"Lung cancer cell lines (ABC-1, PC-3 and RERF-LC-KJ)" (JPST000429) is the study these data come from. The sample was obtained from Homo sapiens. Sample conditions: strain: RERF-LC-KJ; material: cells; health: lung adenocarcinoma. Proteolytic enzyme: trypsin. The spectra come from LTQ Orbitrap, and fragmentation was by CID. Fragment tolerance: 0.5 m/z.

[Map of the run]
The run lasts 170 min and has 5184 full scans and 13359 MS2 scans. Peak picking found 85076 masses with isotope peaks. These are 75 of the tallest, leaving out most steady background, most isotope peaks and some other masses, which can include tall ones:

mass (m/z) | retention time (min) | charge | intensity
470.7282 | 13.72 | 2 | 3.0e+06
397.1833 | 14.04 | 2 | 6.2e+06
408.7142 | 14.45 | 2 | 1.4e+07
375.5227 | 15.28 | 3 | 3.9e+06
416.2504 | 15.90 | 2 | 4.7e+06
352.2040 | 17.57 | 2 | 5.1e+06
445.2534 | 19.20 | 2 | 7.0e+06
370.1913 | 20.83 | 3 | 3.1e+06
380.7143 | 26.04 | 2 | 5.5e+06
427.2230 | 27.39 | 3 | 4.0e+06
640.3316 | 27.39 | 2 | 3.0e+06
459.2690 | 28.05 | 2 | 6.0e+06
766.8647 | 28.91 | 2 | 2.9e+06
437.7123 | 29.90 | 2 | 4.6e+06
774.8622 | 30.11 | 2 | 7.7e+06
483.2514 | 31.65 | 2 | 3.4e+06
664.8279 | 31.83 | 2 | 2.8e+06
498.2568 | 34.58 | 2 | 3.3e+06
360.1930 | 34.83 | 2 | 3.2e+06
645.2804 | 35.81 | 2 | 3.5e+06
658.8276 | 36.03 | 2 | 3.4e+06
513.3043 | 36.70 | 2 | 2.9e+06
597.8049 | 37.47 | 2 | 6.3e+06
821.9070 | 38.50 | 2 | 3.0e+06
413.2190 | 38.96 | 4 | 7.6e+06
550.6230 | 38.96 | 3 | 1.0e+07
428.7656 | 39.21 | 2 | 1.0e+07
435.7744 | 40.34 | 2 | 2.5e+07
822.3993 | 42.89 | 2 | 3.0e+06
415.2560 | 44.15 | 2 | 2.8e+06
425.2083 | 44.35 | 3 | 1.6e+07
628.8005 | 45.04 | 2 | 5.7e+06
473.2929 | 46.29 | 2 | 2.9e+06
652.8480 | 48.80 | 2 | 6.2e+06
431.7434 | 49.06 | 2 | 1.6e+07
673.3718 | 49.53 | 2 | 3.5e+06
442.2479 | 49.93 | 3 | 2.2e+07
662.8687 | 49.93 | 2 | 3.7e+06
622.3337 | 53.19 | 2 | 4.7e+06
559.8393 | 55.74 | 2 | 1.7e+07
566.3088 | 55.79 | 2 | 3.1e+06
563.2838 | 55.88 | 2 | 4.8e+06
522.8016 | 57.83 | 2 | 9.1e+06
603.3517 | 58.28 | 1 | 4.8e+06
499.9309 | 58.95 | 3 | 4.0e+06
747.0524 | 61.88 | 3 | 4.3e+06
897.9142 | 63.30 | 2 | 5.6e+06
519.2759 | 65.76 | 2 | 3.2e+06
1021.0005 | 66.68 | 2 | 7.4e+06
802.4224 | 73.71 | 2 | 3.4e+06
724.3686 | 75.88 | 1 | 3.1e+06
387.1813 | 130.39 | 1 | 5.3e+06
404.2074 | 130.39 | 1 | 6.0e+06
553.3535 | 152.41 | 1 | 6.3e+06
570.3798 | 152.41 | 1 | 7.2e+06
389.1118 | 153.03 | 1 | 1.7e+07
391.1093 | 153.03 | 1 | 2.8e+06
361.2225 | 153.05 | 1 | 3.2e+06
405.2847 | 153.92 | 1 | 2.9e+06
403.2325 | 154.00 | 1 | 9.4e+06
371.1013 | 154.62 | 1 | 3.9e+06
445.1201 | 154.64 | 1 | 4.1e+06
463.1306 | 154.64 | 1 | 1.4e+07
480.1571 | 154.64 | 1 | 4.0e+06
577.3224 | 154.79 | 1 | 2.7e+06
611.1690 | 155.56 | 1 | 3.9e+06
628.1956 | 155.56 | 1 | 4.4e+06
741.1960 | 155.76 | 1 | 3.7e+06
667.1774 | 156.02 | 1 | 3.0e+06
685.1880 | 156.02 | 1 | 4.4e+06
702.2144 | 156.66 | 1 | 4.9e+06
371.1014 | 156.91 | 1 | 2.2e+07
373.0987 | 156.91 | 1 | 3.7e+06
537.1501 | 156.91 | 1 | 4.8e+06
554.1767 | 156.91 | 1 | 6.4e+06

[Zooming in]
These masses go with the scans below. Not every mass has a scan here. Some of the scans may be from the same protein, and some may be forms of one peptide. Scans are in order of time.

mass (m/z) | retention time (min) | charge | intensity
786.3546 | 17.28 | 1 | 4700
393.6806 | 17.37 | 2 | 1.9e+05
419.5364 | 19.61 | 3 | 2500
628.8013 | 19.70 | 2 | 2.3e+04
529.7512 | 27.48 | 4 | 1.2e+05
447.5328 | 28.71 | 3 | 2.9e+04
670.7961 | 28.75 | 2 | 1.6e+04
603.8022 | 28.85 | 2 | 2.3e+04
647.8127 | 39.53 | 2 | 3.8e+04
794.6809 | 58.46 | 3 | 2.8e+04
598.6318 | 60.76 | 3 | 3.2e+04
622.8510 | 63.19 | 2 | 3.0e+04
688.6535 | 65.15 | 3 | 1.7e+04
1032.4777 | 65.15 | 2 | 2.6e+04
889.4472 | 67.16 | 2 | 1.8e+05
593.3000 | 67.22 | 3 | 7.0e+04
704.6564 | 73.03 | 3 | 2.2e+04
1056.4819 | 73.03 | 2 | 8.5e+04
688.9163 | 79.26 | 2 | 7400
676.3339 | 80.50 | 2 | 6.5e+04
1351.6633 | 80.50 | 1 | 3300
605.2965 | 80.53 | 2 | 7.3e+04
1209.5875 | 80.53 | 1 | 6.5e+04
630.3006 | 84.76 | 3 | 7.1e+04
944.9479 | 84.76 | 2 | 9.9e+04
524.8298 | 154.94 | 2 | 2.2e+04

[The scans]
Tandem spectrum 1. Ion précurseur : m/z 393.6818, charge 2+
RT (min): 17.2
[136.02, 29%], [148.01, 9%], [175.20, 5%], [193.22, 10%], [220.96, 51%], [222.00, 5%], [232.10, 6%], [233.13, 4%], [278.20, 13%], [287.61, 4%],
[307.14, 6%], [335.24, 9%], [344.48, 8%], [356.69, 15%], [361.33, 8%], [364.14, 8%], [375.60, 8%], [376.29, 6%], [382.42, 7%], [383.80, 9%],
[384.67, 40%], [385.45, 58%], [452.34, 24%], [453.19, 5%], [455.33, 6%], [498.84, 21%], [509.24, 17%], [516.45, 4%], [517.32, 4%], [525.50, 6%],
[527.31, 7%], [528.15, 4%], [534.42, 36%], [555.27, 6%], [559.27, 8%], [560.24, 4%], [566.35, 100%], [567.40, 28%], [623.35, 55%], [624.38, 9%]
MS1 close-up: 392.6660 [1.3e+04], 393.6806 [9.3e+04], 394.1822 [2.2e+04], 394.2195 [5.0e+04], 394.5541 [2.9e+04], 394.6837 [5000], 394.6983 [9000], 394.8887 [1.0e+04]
Fragment assignments:
y1: 175.20
a2: 193.22
y2: 232.10
b3: 278.20
b4: 335.24
prec-H2O(2+): 384.67
y4: 452.34
y4 13C: 453.19
y5: 509.24
a6: 527.31
b6: 555.27
y6: 566.35
y6 13C: 567.40
y7: 623.35
y7 13C: 624.38
Candidate sequences:
1. YGGGGYGR	90%

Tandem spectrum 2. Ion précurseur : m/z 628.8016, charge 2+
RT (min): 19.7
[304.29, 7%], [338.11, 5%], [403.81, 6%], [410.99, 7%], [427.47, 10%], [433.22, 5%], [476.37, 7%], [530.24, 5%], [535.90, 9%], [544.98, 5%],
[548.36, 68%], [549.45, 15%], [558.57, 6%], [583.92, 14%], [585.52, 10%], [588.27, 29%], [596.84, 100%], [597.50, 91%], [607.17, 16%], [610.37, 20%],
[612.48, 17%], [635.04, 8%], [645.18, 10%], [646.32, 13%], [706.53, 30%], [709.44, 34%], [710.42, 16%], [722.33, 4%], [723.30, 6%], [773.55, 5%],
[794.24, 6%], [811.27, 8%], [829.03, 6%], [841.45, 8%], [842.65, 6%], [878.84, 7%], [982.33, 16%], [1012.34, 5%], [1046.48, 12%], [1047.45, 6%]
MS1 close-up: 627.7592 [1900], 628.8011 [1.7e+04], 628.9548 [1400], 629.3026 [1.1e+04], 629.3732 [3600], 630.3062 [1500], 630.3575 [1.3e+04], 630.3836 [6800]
Fragment assignments:
b7(2+): 427.47
b3: 433.22
b4-H2O: 530.24
b4: 548.36
b4 13C: 549.45
b6: 706.53
y6: 709.44
y6 13C: 710.42
Candidate sequences:
1. RYLDSAM[+15.9949]QEK	95%

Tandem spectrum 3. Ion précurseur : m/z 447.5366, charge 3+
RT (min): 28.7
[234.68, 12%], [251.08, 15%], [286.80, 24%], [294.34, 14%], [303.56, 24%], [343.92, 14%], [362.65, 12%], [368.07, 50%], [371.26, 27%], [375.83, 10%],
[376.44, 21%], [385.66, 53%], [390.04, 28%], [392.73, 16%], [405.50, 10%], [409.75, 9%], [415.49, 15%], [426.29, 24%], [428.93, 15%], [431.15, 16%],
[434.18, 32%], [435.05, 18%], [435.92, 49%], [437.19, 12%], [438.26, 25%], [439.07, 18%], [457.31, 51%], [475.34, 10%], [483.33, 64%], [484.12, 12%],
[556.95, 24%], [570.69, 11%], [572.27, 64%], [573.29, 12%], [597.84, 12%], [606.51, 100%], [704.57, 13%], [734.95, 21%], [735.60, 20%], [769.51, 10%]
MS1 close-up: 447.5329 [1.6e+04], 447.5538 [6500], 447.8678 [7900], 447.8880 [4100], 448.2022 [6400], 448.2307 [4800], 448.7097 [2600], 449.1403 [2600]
Fragment assignments:
b2: 251.08
y4(2+): 286.80
y2: 294.34
b5(2+): 303.56
y5(2+): 368.07
b6-H2O(2+): 376.44
b6(2+): 385.66
y3: 457.31
y4: 572.27
y4 13C: 573.29
b9(2+): 597.84
b5: 606.51
b6: 769.51
Candidate sequences:
1. LHPEEYDYM[+15.9949]K	90%

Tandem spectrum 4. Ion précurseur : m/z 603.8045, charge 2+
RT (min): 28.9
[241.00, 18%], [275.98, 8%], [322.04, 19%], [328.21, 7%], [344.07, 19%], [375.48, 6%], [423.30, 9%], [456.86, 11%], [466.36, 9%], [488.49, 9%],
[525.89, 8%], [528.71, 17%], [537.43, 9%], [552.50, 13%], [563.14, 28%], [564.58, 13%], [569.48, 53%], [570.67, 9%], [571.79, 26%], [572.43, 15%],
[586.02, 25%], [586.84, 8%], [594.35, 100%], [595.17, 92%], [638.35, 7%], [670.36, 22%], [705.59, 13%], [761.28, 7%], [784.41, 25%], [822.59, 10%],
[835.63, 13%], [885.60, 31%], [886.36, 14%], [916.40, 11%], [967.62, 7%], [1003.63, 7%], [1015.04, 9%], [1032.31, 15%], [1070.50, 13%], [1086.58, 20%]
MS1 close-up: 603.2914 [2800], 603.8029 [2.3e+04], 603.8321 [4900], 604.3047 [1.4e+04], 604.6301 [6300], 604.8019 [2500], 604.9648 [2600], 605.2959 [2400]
Fragment assignments:
b2: 322.04
b3: 423.30
y5: 569.48
y5 13C: 570.67
prec-H2O(2+): 594.35
b5: 638.35
y6: 670.36
y7: 784.41
y8: 885.60
b8-NH3: 916.40
b9 or y9: 1032.31
Candidate sequences:
1. C[+71.0371]M[+15.9949]TNTPVVVR	90%

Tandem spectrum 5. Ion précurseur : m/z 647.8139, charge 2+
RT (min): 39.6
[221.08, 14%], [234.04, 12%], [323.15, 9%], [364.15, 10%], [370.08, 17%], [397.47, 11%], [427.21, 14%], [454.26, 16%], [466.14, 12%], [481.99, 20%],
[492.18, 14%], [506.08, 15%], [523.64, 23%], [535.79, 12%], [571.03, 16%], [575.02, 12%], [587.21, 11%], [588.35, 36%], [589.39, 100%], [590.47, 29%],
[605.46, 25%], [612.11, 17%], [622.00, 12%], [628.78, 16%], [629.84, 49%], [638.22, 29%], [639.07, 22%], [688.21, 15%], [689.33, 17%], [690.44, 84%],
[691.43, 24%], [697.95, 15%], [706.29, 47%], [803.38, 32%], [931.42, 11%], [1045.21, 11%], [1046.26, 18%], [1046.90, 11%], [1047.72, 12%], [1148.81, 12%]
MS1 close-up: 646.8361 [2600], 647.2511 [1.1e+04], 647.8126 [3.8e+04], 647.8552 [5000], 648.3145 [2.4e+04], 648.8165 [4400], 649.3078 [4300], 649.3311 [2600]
Fragment assignments:
a2: 221.08
y2: 234.04
b3: 364.15
y8(2+): 466.14
y4 or b4: 492.18
y9(2+): 523.64
b5-H2O: 587.21
y10-H2O(2+) or b5-NH3: 588.35
y5: 589.39
y5 13C: 590.47
b6-H2O: 688.21
b6-NH3: 689.33
y6: 690.44
y6 13C: 691.43
b6: 706.29
y7: 803.38
y8: 931.42
Candidate sequences:
1. TFDQLTPEESK	99%

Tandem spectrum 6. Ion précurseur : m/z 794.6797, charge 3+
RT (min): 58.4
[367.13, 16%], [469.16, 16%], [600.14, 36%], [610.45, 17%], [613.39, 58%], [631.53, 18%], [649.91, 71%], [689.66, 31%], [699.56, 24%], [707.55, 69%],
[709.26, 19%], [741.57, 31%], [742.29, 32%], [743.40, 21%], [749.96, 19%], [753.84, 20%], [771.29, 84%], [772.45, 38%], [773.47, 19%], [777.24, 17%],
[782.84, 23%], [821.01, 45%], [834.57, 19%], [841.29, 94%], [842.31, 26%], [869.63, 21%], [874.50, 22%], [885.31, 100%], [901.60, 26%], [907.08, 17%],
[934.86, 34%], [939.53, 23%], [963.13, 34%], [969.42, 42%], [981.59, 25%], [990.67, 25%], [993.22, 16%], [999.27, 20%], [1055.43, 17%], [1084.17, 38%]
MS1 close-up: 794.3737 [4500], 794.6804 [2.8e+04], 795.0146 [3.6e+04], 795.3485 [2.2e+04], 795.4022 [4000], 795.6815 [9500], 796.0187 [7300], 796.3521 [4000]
Fragment assignments:
b4-H2O: 367.13
y3: 469.16
y4: 600.14
b6: 613.39
y11(2+): 649.91
y12(2+): 707.55
b14(2+): 741.57
b7: 742.29
y13(2+): 771.29
y14(2+): 821.01
b8: 841.29
b8 13C: 842.31
y15(2+): 885.31
y16(2+): 934.86
b9: 969.42
y17(2+): 999.27
Candidate sequences:
1. ELAAEVEVQDGPNEDGEMFM[+15.9949]R	80%
2. ELAAEVEVQDGPNEDGEM[+15.9949]FMR	15%
The doubt is over which residue is modified.

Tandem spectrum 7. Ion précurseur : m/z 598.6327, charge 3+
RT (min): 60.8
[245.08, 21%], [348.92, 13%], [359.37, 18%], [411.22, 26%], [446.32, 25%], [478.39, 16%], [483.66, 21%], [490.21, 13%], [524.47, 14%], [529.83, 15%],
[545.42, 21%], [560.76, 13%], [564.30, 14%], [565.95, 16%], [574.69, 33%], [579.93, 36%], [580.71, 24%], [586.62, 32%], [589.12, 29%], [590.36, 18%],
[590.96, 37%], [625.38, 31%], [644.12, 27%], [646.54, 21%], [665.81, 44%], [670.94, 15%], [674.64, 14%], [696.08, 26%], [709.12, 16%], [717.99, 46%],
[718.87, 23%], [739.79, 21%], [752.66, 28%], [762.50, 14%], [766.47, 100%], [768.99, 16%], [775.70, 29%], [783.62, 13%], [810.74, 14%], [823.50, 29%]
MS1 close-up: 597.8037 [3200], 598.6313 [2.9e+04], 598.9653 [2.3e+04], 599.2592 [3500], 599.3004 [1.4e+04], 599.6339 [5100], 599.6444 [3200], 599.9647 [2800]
Fragment assignments:
b2: 245.08
y3: 359.37
y4: 446.32
b5: 490.21
y5: 545.42
b11-H2O(2+): 565.95
b11(2+): 574.69
b12(2+): 625.38
y6: 646.54
b13-H2O(2+): 665.81
y14(2+): 739.79
y15(2+): 775.70
b16(2+): 810.74
Candidate sequences:
1. IMASSPDM[+15.9949]DLATVSALR	98%

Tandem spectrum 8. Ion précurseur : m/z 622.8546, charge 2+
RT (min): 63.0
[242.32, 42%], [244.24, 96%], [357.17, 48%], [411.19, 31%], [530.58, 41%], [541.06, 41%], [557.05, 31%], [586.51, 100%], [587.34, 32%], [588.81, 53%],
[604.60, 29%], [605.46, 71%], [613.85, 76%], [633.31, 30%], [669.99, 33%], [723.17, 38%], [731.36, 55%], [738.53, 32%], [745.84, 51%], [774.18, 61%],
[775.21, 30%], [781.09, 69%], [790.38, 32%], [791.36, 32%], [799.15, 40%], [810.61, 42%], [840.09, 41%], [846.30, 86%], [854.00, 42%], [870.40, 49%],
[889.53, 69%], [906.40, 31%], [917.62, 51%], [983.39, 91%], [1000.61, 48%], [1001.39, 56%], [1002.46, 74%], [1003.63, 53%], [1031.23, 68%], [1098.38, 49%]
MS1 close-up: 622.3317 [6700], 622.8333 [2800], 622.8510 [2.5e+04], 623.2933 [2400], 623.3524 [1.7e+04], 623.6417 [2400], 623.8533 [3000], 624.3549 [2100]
Fragment assignments:
y2: 244.24
y3: 357.17
prec-H2O(2+): 613.85
y6: 731.36
y7: 846.30
y8: 917.62
b9: 1001.39
b10: 1098.38
Candidate sequences:
1. LTLADC[+71.0371]SLLPK	90%

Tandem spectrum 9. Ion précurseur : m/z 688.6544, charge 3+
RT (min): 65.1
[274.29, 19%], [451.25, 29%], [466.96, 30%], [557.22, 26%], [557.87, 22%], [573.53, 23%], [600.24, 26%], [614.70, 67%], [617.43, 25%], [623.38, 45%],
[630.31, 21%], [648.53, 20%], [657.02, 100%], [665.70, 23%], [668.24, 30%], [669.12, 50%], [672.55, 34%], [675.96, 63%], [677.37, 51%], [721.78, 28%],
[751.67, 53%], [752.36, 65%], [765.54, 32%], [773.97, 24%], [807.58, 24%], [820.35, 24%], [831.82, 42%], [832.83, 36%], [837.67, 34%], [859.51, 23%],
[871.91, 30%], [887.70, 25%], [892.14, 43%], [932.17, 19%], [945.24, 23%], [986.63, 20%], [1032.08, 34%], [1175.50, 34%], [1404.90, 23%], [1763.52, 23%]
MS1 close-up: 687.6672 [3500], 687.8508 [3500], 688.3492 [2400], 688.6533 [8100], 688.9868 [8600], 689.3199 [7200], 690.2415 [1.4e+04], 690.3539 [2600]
Fragment assignments:
y3: 451.25
y8-H2O(2+): 466.96
b9(2+): 557.87
b10(2+): 614.70
b5: 623.38
y11(2+): 657.02
y5: 665.70
y12(2+): 721.78
b6: 752.36
b14(2+): 807.58
y7-NH3: 820.35
y7: 837.67
y14(2+): 859.51
b15(2+): 871.91
b16(2+): 945.24
b8: 986.63
Candidate sequences:
1. MSQYLESM[+15.9949]QIGDTIEFR	90%

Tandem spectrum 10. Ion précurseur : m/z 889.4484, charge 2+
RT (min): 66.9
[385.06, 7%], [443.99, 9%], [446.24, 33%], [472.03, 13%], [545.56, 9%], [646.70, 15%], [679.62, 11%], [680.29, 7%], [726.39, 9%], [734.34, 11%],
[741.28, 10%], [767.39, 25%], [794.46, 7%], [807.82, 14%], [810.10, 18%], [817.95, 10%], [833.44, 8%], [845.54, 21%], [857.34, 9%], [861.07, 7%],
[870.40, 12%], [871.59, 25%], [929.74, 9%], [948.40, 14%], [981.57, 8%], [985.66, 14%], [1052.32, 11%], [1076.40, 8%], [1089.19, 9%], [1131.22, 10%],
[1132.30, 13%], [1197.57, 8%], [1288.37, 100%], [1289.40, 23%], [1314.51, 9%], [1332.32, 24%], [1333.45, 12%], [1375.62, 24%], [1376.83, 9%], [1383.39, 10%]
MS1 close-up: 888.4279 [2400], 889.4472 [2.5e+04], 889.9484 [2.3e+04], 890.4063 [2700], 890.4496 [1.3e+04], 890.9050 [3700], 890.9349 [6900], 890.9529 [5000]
Fragment assignments:
b4-H2O: 385.06
y4: 446.24
b5-H2O: 472.03
y15(2+): 767.39
b8: 833.44
b9: 948.40
y10: 1076.40
b11: 1132.30
y12: 1288.37
y12 13C: 1289.40
b13-H2O: 1314.51
b13: 1332.32
b13 13C: 1333.45
y13: 1375.62
Candidate sequences:
1. IMASSPDMDLATVSALR	99%

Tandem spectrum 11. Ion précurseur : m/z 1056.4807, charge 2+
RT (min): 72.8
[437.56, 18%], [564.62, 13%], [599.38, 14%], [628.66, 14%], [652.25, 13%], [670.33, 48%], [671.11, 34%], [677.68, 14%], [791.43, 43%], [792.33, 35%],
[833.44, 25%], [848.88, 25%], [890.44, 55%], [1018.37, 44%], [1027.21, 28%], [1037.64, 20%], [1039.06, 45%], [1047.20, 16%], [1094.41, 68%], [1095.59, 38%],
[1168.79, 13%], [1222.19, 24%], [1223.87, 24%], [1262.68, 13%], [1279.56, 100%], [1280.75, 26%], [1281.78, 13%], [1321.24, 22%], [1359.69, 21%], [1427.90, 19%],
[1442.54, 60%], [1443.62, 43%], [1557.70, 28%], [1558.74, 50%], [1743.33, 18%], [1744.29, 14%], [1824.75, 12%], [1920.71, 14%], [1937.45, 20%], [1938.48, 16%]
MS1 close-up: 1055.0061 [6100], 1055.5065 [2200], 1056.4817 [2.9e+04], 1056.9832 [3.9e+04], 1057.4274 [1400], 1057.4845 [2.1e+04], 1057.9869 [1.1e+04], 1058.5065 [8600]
Fragment assignments:
b6-H2O: 652.25
b6: 670.33
y6: 791.43
b7: 833.44
y7: 890.44
b9: 1018.37
y8: 1037.64
prec-H2O(2+): 1047.20
y9: 1094.41
y9 13C: 1095.59
y11-NH3: 1262.68
y11: 1279.56
y11 13C: 1280.75
y12: 1442.54
y12 13C: 1443.62
y13: 1557.70
b16: 1824.75
b17-NH3: 1920.71
Candidate sequences:
1. APEAWDYGQGFVNEEMIR	99%

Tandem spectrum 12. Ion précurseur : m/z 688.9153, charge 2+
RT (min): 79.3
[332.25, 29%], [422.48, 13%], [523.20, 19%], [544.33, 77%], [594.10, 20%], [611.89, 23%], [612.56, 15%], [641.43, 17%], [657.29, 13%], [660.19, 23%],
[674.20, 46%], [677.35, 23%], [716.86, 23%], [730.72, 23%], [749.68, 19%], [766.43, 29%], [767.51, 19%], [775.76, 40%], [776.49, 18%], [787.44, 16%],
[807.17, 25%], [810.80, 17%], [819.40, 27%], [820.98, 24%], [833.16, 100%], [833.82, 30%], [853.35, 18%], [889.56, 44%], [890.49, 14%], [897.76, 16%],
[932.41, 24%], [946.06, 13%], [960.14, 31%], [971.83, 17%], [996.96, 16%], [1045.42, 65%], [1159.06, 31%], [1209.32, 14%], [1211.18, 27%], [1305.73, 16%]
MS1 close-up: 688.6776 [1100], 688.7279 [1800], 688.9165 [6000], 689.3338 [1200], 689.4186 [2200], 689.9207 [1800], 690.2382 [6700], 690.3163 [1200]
Fragment assignments:
b3: 332.25
b5: 544.33
b6: 641.43
y7: 833.16
b8: 853.35
y8: 932.41
y9: 1045.42
y10: 1159.06
Candidate sequences:
1. M[+15.9949]ALLVPLVYTIK	98%

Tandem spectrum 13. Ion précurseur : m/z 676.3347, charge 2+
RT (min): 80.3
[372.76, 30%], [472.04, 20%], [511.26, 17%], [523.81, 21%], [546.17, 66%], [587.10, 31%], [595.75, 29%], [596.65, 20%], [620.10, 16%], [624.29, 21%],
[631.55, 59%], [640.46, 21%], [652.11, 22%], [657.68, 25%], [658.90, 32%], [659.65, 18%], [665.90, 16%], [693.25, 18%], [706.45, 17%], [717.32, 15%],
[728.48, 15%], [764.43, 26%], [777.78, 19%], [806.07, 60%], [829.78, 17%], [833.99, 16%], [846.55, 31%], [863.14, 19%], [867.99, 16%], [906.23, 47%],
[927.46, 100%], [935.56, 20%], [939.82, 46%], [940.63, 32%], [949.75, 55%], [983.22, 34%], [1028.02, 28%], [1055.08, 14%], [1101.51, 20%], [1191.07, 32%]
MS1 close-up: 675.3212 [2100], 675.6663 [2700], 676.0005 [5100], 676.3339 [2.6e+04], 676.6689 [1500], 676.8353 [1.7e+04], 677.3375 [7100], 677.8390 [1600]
Fragment assignments:
b5: 546.17
y6: 658.90
b6: 693.25
b7: 764.43
y7: 806.07
b8: 927.46
Candidate sequences:
1. VFIGEFAYTYAA	99%

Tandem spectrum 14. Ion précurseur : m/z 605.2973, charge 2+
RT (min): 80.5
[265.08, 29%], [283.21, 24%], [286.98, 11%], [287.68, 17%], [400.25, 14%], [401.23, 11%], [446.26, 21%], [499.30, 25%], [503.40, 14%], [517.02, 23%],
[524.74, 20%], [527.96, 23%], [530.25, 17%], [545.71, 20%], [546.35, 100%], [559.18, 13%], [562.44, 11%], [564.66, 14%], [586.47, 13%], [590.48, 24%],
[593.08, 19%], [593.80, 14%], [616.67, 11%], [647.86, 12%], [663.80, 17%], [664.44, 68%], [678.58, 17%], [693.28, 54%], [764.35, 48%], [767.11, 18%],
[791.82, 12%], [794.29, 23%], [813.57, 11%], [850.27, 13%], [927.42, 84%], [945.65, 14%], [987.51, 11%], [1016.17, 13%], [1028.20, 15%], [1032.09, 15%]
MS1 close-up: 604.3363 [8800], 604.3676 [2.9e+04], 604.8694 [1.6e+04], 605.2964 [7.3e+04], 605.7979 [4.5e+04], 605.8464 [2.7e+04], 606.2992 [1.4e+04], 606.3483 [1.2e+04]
Relative to scan 13, the neutral mass is about 142.07 Da lighter. Recurring here: that scan's b5, b6, b7 and b8. Moved by the same mass: scan 13's y6 to 517.02 (y4 here), y7 to 664.44 (y5 here).
Fragment assignments:
y2-H2O: 265.08
y2: 283.21
y3: 446.26
y4: 517.02
b5: 546.35
y5: 664.44
b6: 693.28
b7: 764.35
y7: 850.27
b8: 927.42
Candidate sequences:
1. VFIGEFAYTY	99%

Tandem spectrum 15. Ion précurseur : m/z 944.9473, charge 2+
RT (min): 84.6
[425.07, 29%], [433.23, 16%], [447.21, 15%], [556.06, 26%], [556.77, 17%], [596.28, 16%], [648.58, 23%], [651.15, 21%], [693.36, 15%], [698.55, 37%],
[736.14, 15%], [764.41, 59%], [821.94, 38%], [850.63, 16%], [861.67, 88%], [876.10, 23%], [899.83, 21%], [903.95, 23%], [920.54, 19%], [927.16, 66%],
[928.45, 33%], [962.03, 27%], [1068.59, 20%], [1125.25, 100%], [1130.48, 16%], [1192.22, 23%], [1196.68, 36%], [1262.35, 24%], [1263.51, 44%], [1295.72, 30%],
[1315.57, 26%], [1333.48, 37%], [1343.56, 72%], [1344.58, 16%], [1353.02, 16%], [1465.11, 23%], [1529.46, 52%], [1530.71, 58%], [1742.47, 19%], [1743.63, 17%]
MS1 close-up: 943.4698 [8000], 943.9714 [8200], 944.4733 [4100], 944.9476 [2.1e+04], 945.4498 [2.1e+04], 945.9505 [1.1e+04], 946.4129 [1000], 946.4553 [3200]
Relative to scan 13, the neutral mass is about 537.23 Da heavier. The peaks in common include scan 13's b6, b7 and b8. Moved by the same mass: scan 13's y7 to 1343.56 (y11 here).
Fragment assignments:
y3: 425.07
y4: 556.06
b6: 693.36
a7: 736.14
b7: 764.41
y14(2+): 821.94
b8: 927.16
y8: 962.03
y9: 1125.25
y10: 1196.68
b11: 1262.35
b12-H2O: 1315.57
b12: 1333.48
y11: 1343.56
y11 13C: 1344.58
y13: 1529.46
b15: 1742.47
b15 13C: 1743.63
Candidate sequences:
1. VFIGEFAYTYAAMYDK	99%

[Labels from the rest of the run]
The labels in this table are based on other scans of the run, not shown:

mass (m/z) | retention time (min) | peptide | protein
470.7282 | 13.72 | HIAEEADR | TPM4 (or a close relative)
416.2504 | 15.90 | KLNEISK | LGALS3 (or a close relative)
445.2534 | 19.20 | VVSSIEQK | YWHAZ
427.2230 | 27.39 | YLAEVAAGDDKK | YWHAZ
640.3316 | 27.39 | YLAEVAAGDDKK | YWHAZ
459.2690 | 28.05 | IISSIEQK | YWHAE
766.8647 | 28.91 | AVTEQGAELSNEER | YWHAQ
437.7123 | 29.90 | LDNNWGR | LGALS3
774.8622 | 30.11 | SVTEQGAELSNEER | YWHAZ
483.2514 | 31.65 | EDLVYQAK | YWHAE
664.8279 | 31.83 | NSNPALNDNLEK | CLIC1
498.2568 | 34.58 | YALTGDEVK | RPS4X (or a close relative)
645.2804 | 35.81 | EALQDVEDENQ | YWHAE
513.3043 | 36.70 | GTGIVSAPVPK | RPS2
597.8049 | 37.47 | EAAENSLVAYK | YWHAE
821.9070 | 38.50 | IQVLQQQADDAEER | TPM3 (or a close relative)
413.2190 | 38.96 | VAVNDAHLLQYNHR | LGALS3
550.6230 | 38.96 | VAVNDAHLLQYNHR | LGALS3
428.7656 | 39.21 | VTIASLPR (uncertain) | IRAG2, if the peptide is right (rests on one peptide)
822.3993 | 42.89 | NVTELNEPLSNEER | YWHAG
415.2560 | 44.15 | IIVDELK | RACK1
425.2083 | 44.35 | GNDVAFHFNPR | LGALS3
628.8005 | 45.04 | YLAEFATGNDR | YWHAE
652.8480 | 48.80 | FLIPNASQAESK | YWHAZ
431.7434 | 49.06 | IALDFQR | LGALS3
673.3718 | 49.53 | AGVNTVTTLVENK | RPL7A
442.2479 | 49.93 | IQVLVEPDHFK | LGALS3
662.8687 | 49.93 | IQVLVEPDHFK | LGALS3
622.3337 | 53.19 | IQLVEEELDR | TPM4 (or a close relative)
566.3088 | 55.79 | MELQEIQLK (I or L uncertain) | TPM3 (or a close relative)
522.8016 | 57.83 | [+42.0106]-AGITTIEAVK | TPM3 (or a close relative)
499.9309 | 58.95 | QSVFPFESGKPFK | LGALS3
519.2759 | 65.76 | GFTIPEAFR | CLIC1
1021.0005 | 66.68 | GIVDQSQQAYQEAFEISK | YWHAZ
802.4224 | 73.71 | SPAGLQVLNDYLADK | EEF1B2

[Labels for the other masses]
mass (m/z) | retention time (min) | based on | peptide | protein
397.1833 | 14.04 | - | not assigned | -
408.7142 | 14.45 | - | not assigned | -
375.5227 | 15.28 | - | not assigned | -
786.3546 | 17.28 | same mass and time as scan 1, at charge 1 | YGGGGYGR | SRSF2
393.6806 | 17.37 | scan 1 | YGGGGYGR | SRSF2
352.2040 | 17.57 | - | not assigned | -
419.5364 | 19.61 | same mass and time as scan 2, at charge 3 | RYLDSAM[+15.9949]QEK | CLIC3
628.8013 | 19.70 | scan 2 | RYLDSAM[+15.9949]QEK | CLIC3
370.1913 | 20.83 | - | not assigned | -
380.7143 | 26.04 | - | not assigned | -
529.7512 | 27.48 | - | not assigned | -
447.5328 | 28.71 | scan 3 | LHPEEYDYM[+15.9949]K | CALU
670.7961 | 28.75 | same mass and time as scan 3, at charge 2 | LHPEEYDYM[+15.9949]K | CALU
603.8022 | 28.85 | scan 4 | C[+71.0371]M[+15.9949]TNTPVVVR | PYCR1
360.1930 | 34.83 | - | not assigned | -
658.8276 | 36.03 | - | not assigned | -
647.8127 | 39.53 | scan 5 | TFDQLTPEESK | CALU
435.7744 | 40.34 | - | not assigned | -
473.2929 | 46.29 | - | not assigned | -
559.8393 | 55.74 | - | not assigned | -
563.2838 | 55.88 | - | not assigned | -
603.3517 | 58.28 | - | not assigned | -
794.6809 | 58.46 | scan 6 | ELAAEVEVQDGPNEDGEMFM[+15.9949]R (site uncertain) | CYC1
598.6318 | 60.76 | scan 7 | IMASSPDM[+15.9949]DLATVSALR | PYCR1
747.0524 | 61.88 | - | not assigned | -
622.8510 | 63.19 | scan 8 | LTLADC[+71.0371]SLLPK | CLIC3 (or a close relative)
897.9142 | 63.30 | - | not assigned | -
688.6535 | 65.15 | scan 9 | MSQYLESM[+15.9949]QIGDTIEFR | CYB5R3
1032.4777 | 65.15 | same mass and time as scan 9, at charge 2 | MSQYLESM[+15.9949]QIGDTIEFR | CYB5R3
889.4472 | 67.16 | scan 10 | IMASSPDMDLATVSALR | PYCR1
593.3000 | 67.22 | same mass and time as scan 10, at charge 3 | IMASSPDMDLATVSALR | PYCR1
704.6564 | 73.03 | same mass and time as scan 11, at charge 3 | APEAWDYGQGFVNEEMIR | CYB5R3
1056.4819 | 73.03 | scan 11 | APEAWDYGQGFVNEEMIR | CYB5R3
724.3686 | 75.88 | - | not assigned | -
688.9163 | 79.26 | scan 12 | M[+15.9949]ALLVPLVYTIK | CYC1
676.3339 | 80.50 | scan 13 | VFIGEFAYTYAA | NQO1
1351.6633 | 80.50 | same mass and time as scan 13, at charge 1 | VFIGEFAYTYAA | NQO1
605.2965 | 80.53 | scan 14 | VFIGEFAYTY | NQO1
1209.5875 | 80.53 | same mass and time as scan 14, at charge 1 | VFIGEFAYTY | NQO1
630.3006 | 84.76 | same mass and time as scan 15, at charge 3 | VFIGEFAYTYAAMYDK | NQO1
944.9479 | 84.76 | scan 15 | VFIGEFAYTYAAMYDK | NQO1
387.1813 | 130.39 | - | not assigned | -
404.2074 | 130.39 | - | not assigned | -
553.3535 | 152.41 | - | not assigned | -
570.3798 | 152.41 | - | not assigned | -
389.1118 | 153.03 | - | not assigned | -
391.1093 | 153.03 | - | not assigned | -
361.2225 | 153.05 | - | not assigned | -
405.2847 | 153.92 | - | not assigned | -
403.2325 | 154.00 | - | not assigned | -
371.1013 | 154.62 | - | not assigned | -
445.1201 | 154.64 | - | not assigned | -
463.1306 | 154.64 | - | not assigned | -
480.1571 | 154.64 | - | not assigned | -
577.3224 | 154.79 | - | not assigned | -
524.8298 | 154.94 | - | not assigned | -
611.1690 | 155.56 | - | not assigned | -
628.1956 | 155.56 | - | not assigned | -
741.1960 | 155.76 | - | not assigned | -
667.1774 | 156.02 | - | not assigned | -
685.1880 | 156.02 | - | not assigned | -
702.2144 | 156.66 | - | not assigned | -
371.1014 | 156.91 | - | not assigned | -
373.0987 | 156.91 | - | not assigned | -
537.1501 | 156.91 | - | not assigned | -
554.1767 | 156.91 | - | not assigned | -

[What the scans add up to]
- Scans 2 and 8: 2 peptides of Chloride intracellular channel protein 3 (CLIC3, O95833). These scans cover residues 169-179 and 204-213 of its 236 residues. 1 of the peptides could also come from a close relative.
- Scans 3 and 5: 2 peptides of Calumenin (CALU, O43852). These scans cover residues 60-70 and 180-189 of its 315 residues.
- Scans 4, 7 and 10: 2 peptides of Pyrroline-5-carboxylate reductase 1, mitochondrial (PYCR1, P32322). These scans cover residues 30-46 and 120-129 of its 319 residues.
- Scans 6 and 12: 2 peptides of Cytochrome c1, heme protein, mitochondrial (CYC1, P08574). These scans cover residues 147-167 and 296-307 of its 325 residues.
- Scans 9 and 11: 2 peptides of NADH-cytochrome b5 reductase 3 (CYB5R3, P00387). These scans cover residues 127-143 and 242-259 of its 301 residues.
- Scans 13, 14 and 15: 3 peptides of NAD(P)H dehydrogenase [quinone] 1 (NQO1, P15559). These scans cover residues 120-135 of its 274 residues.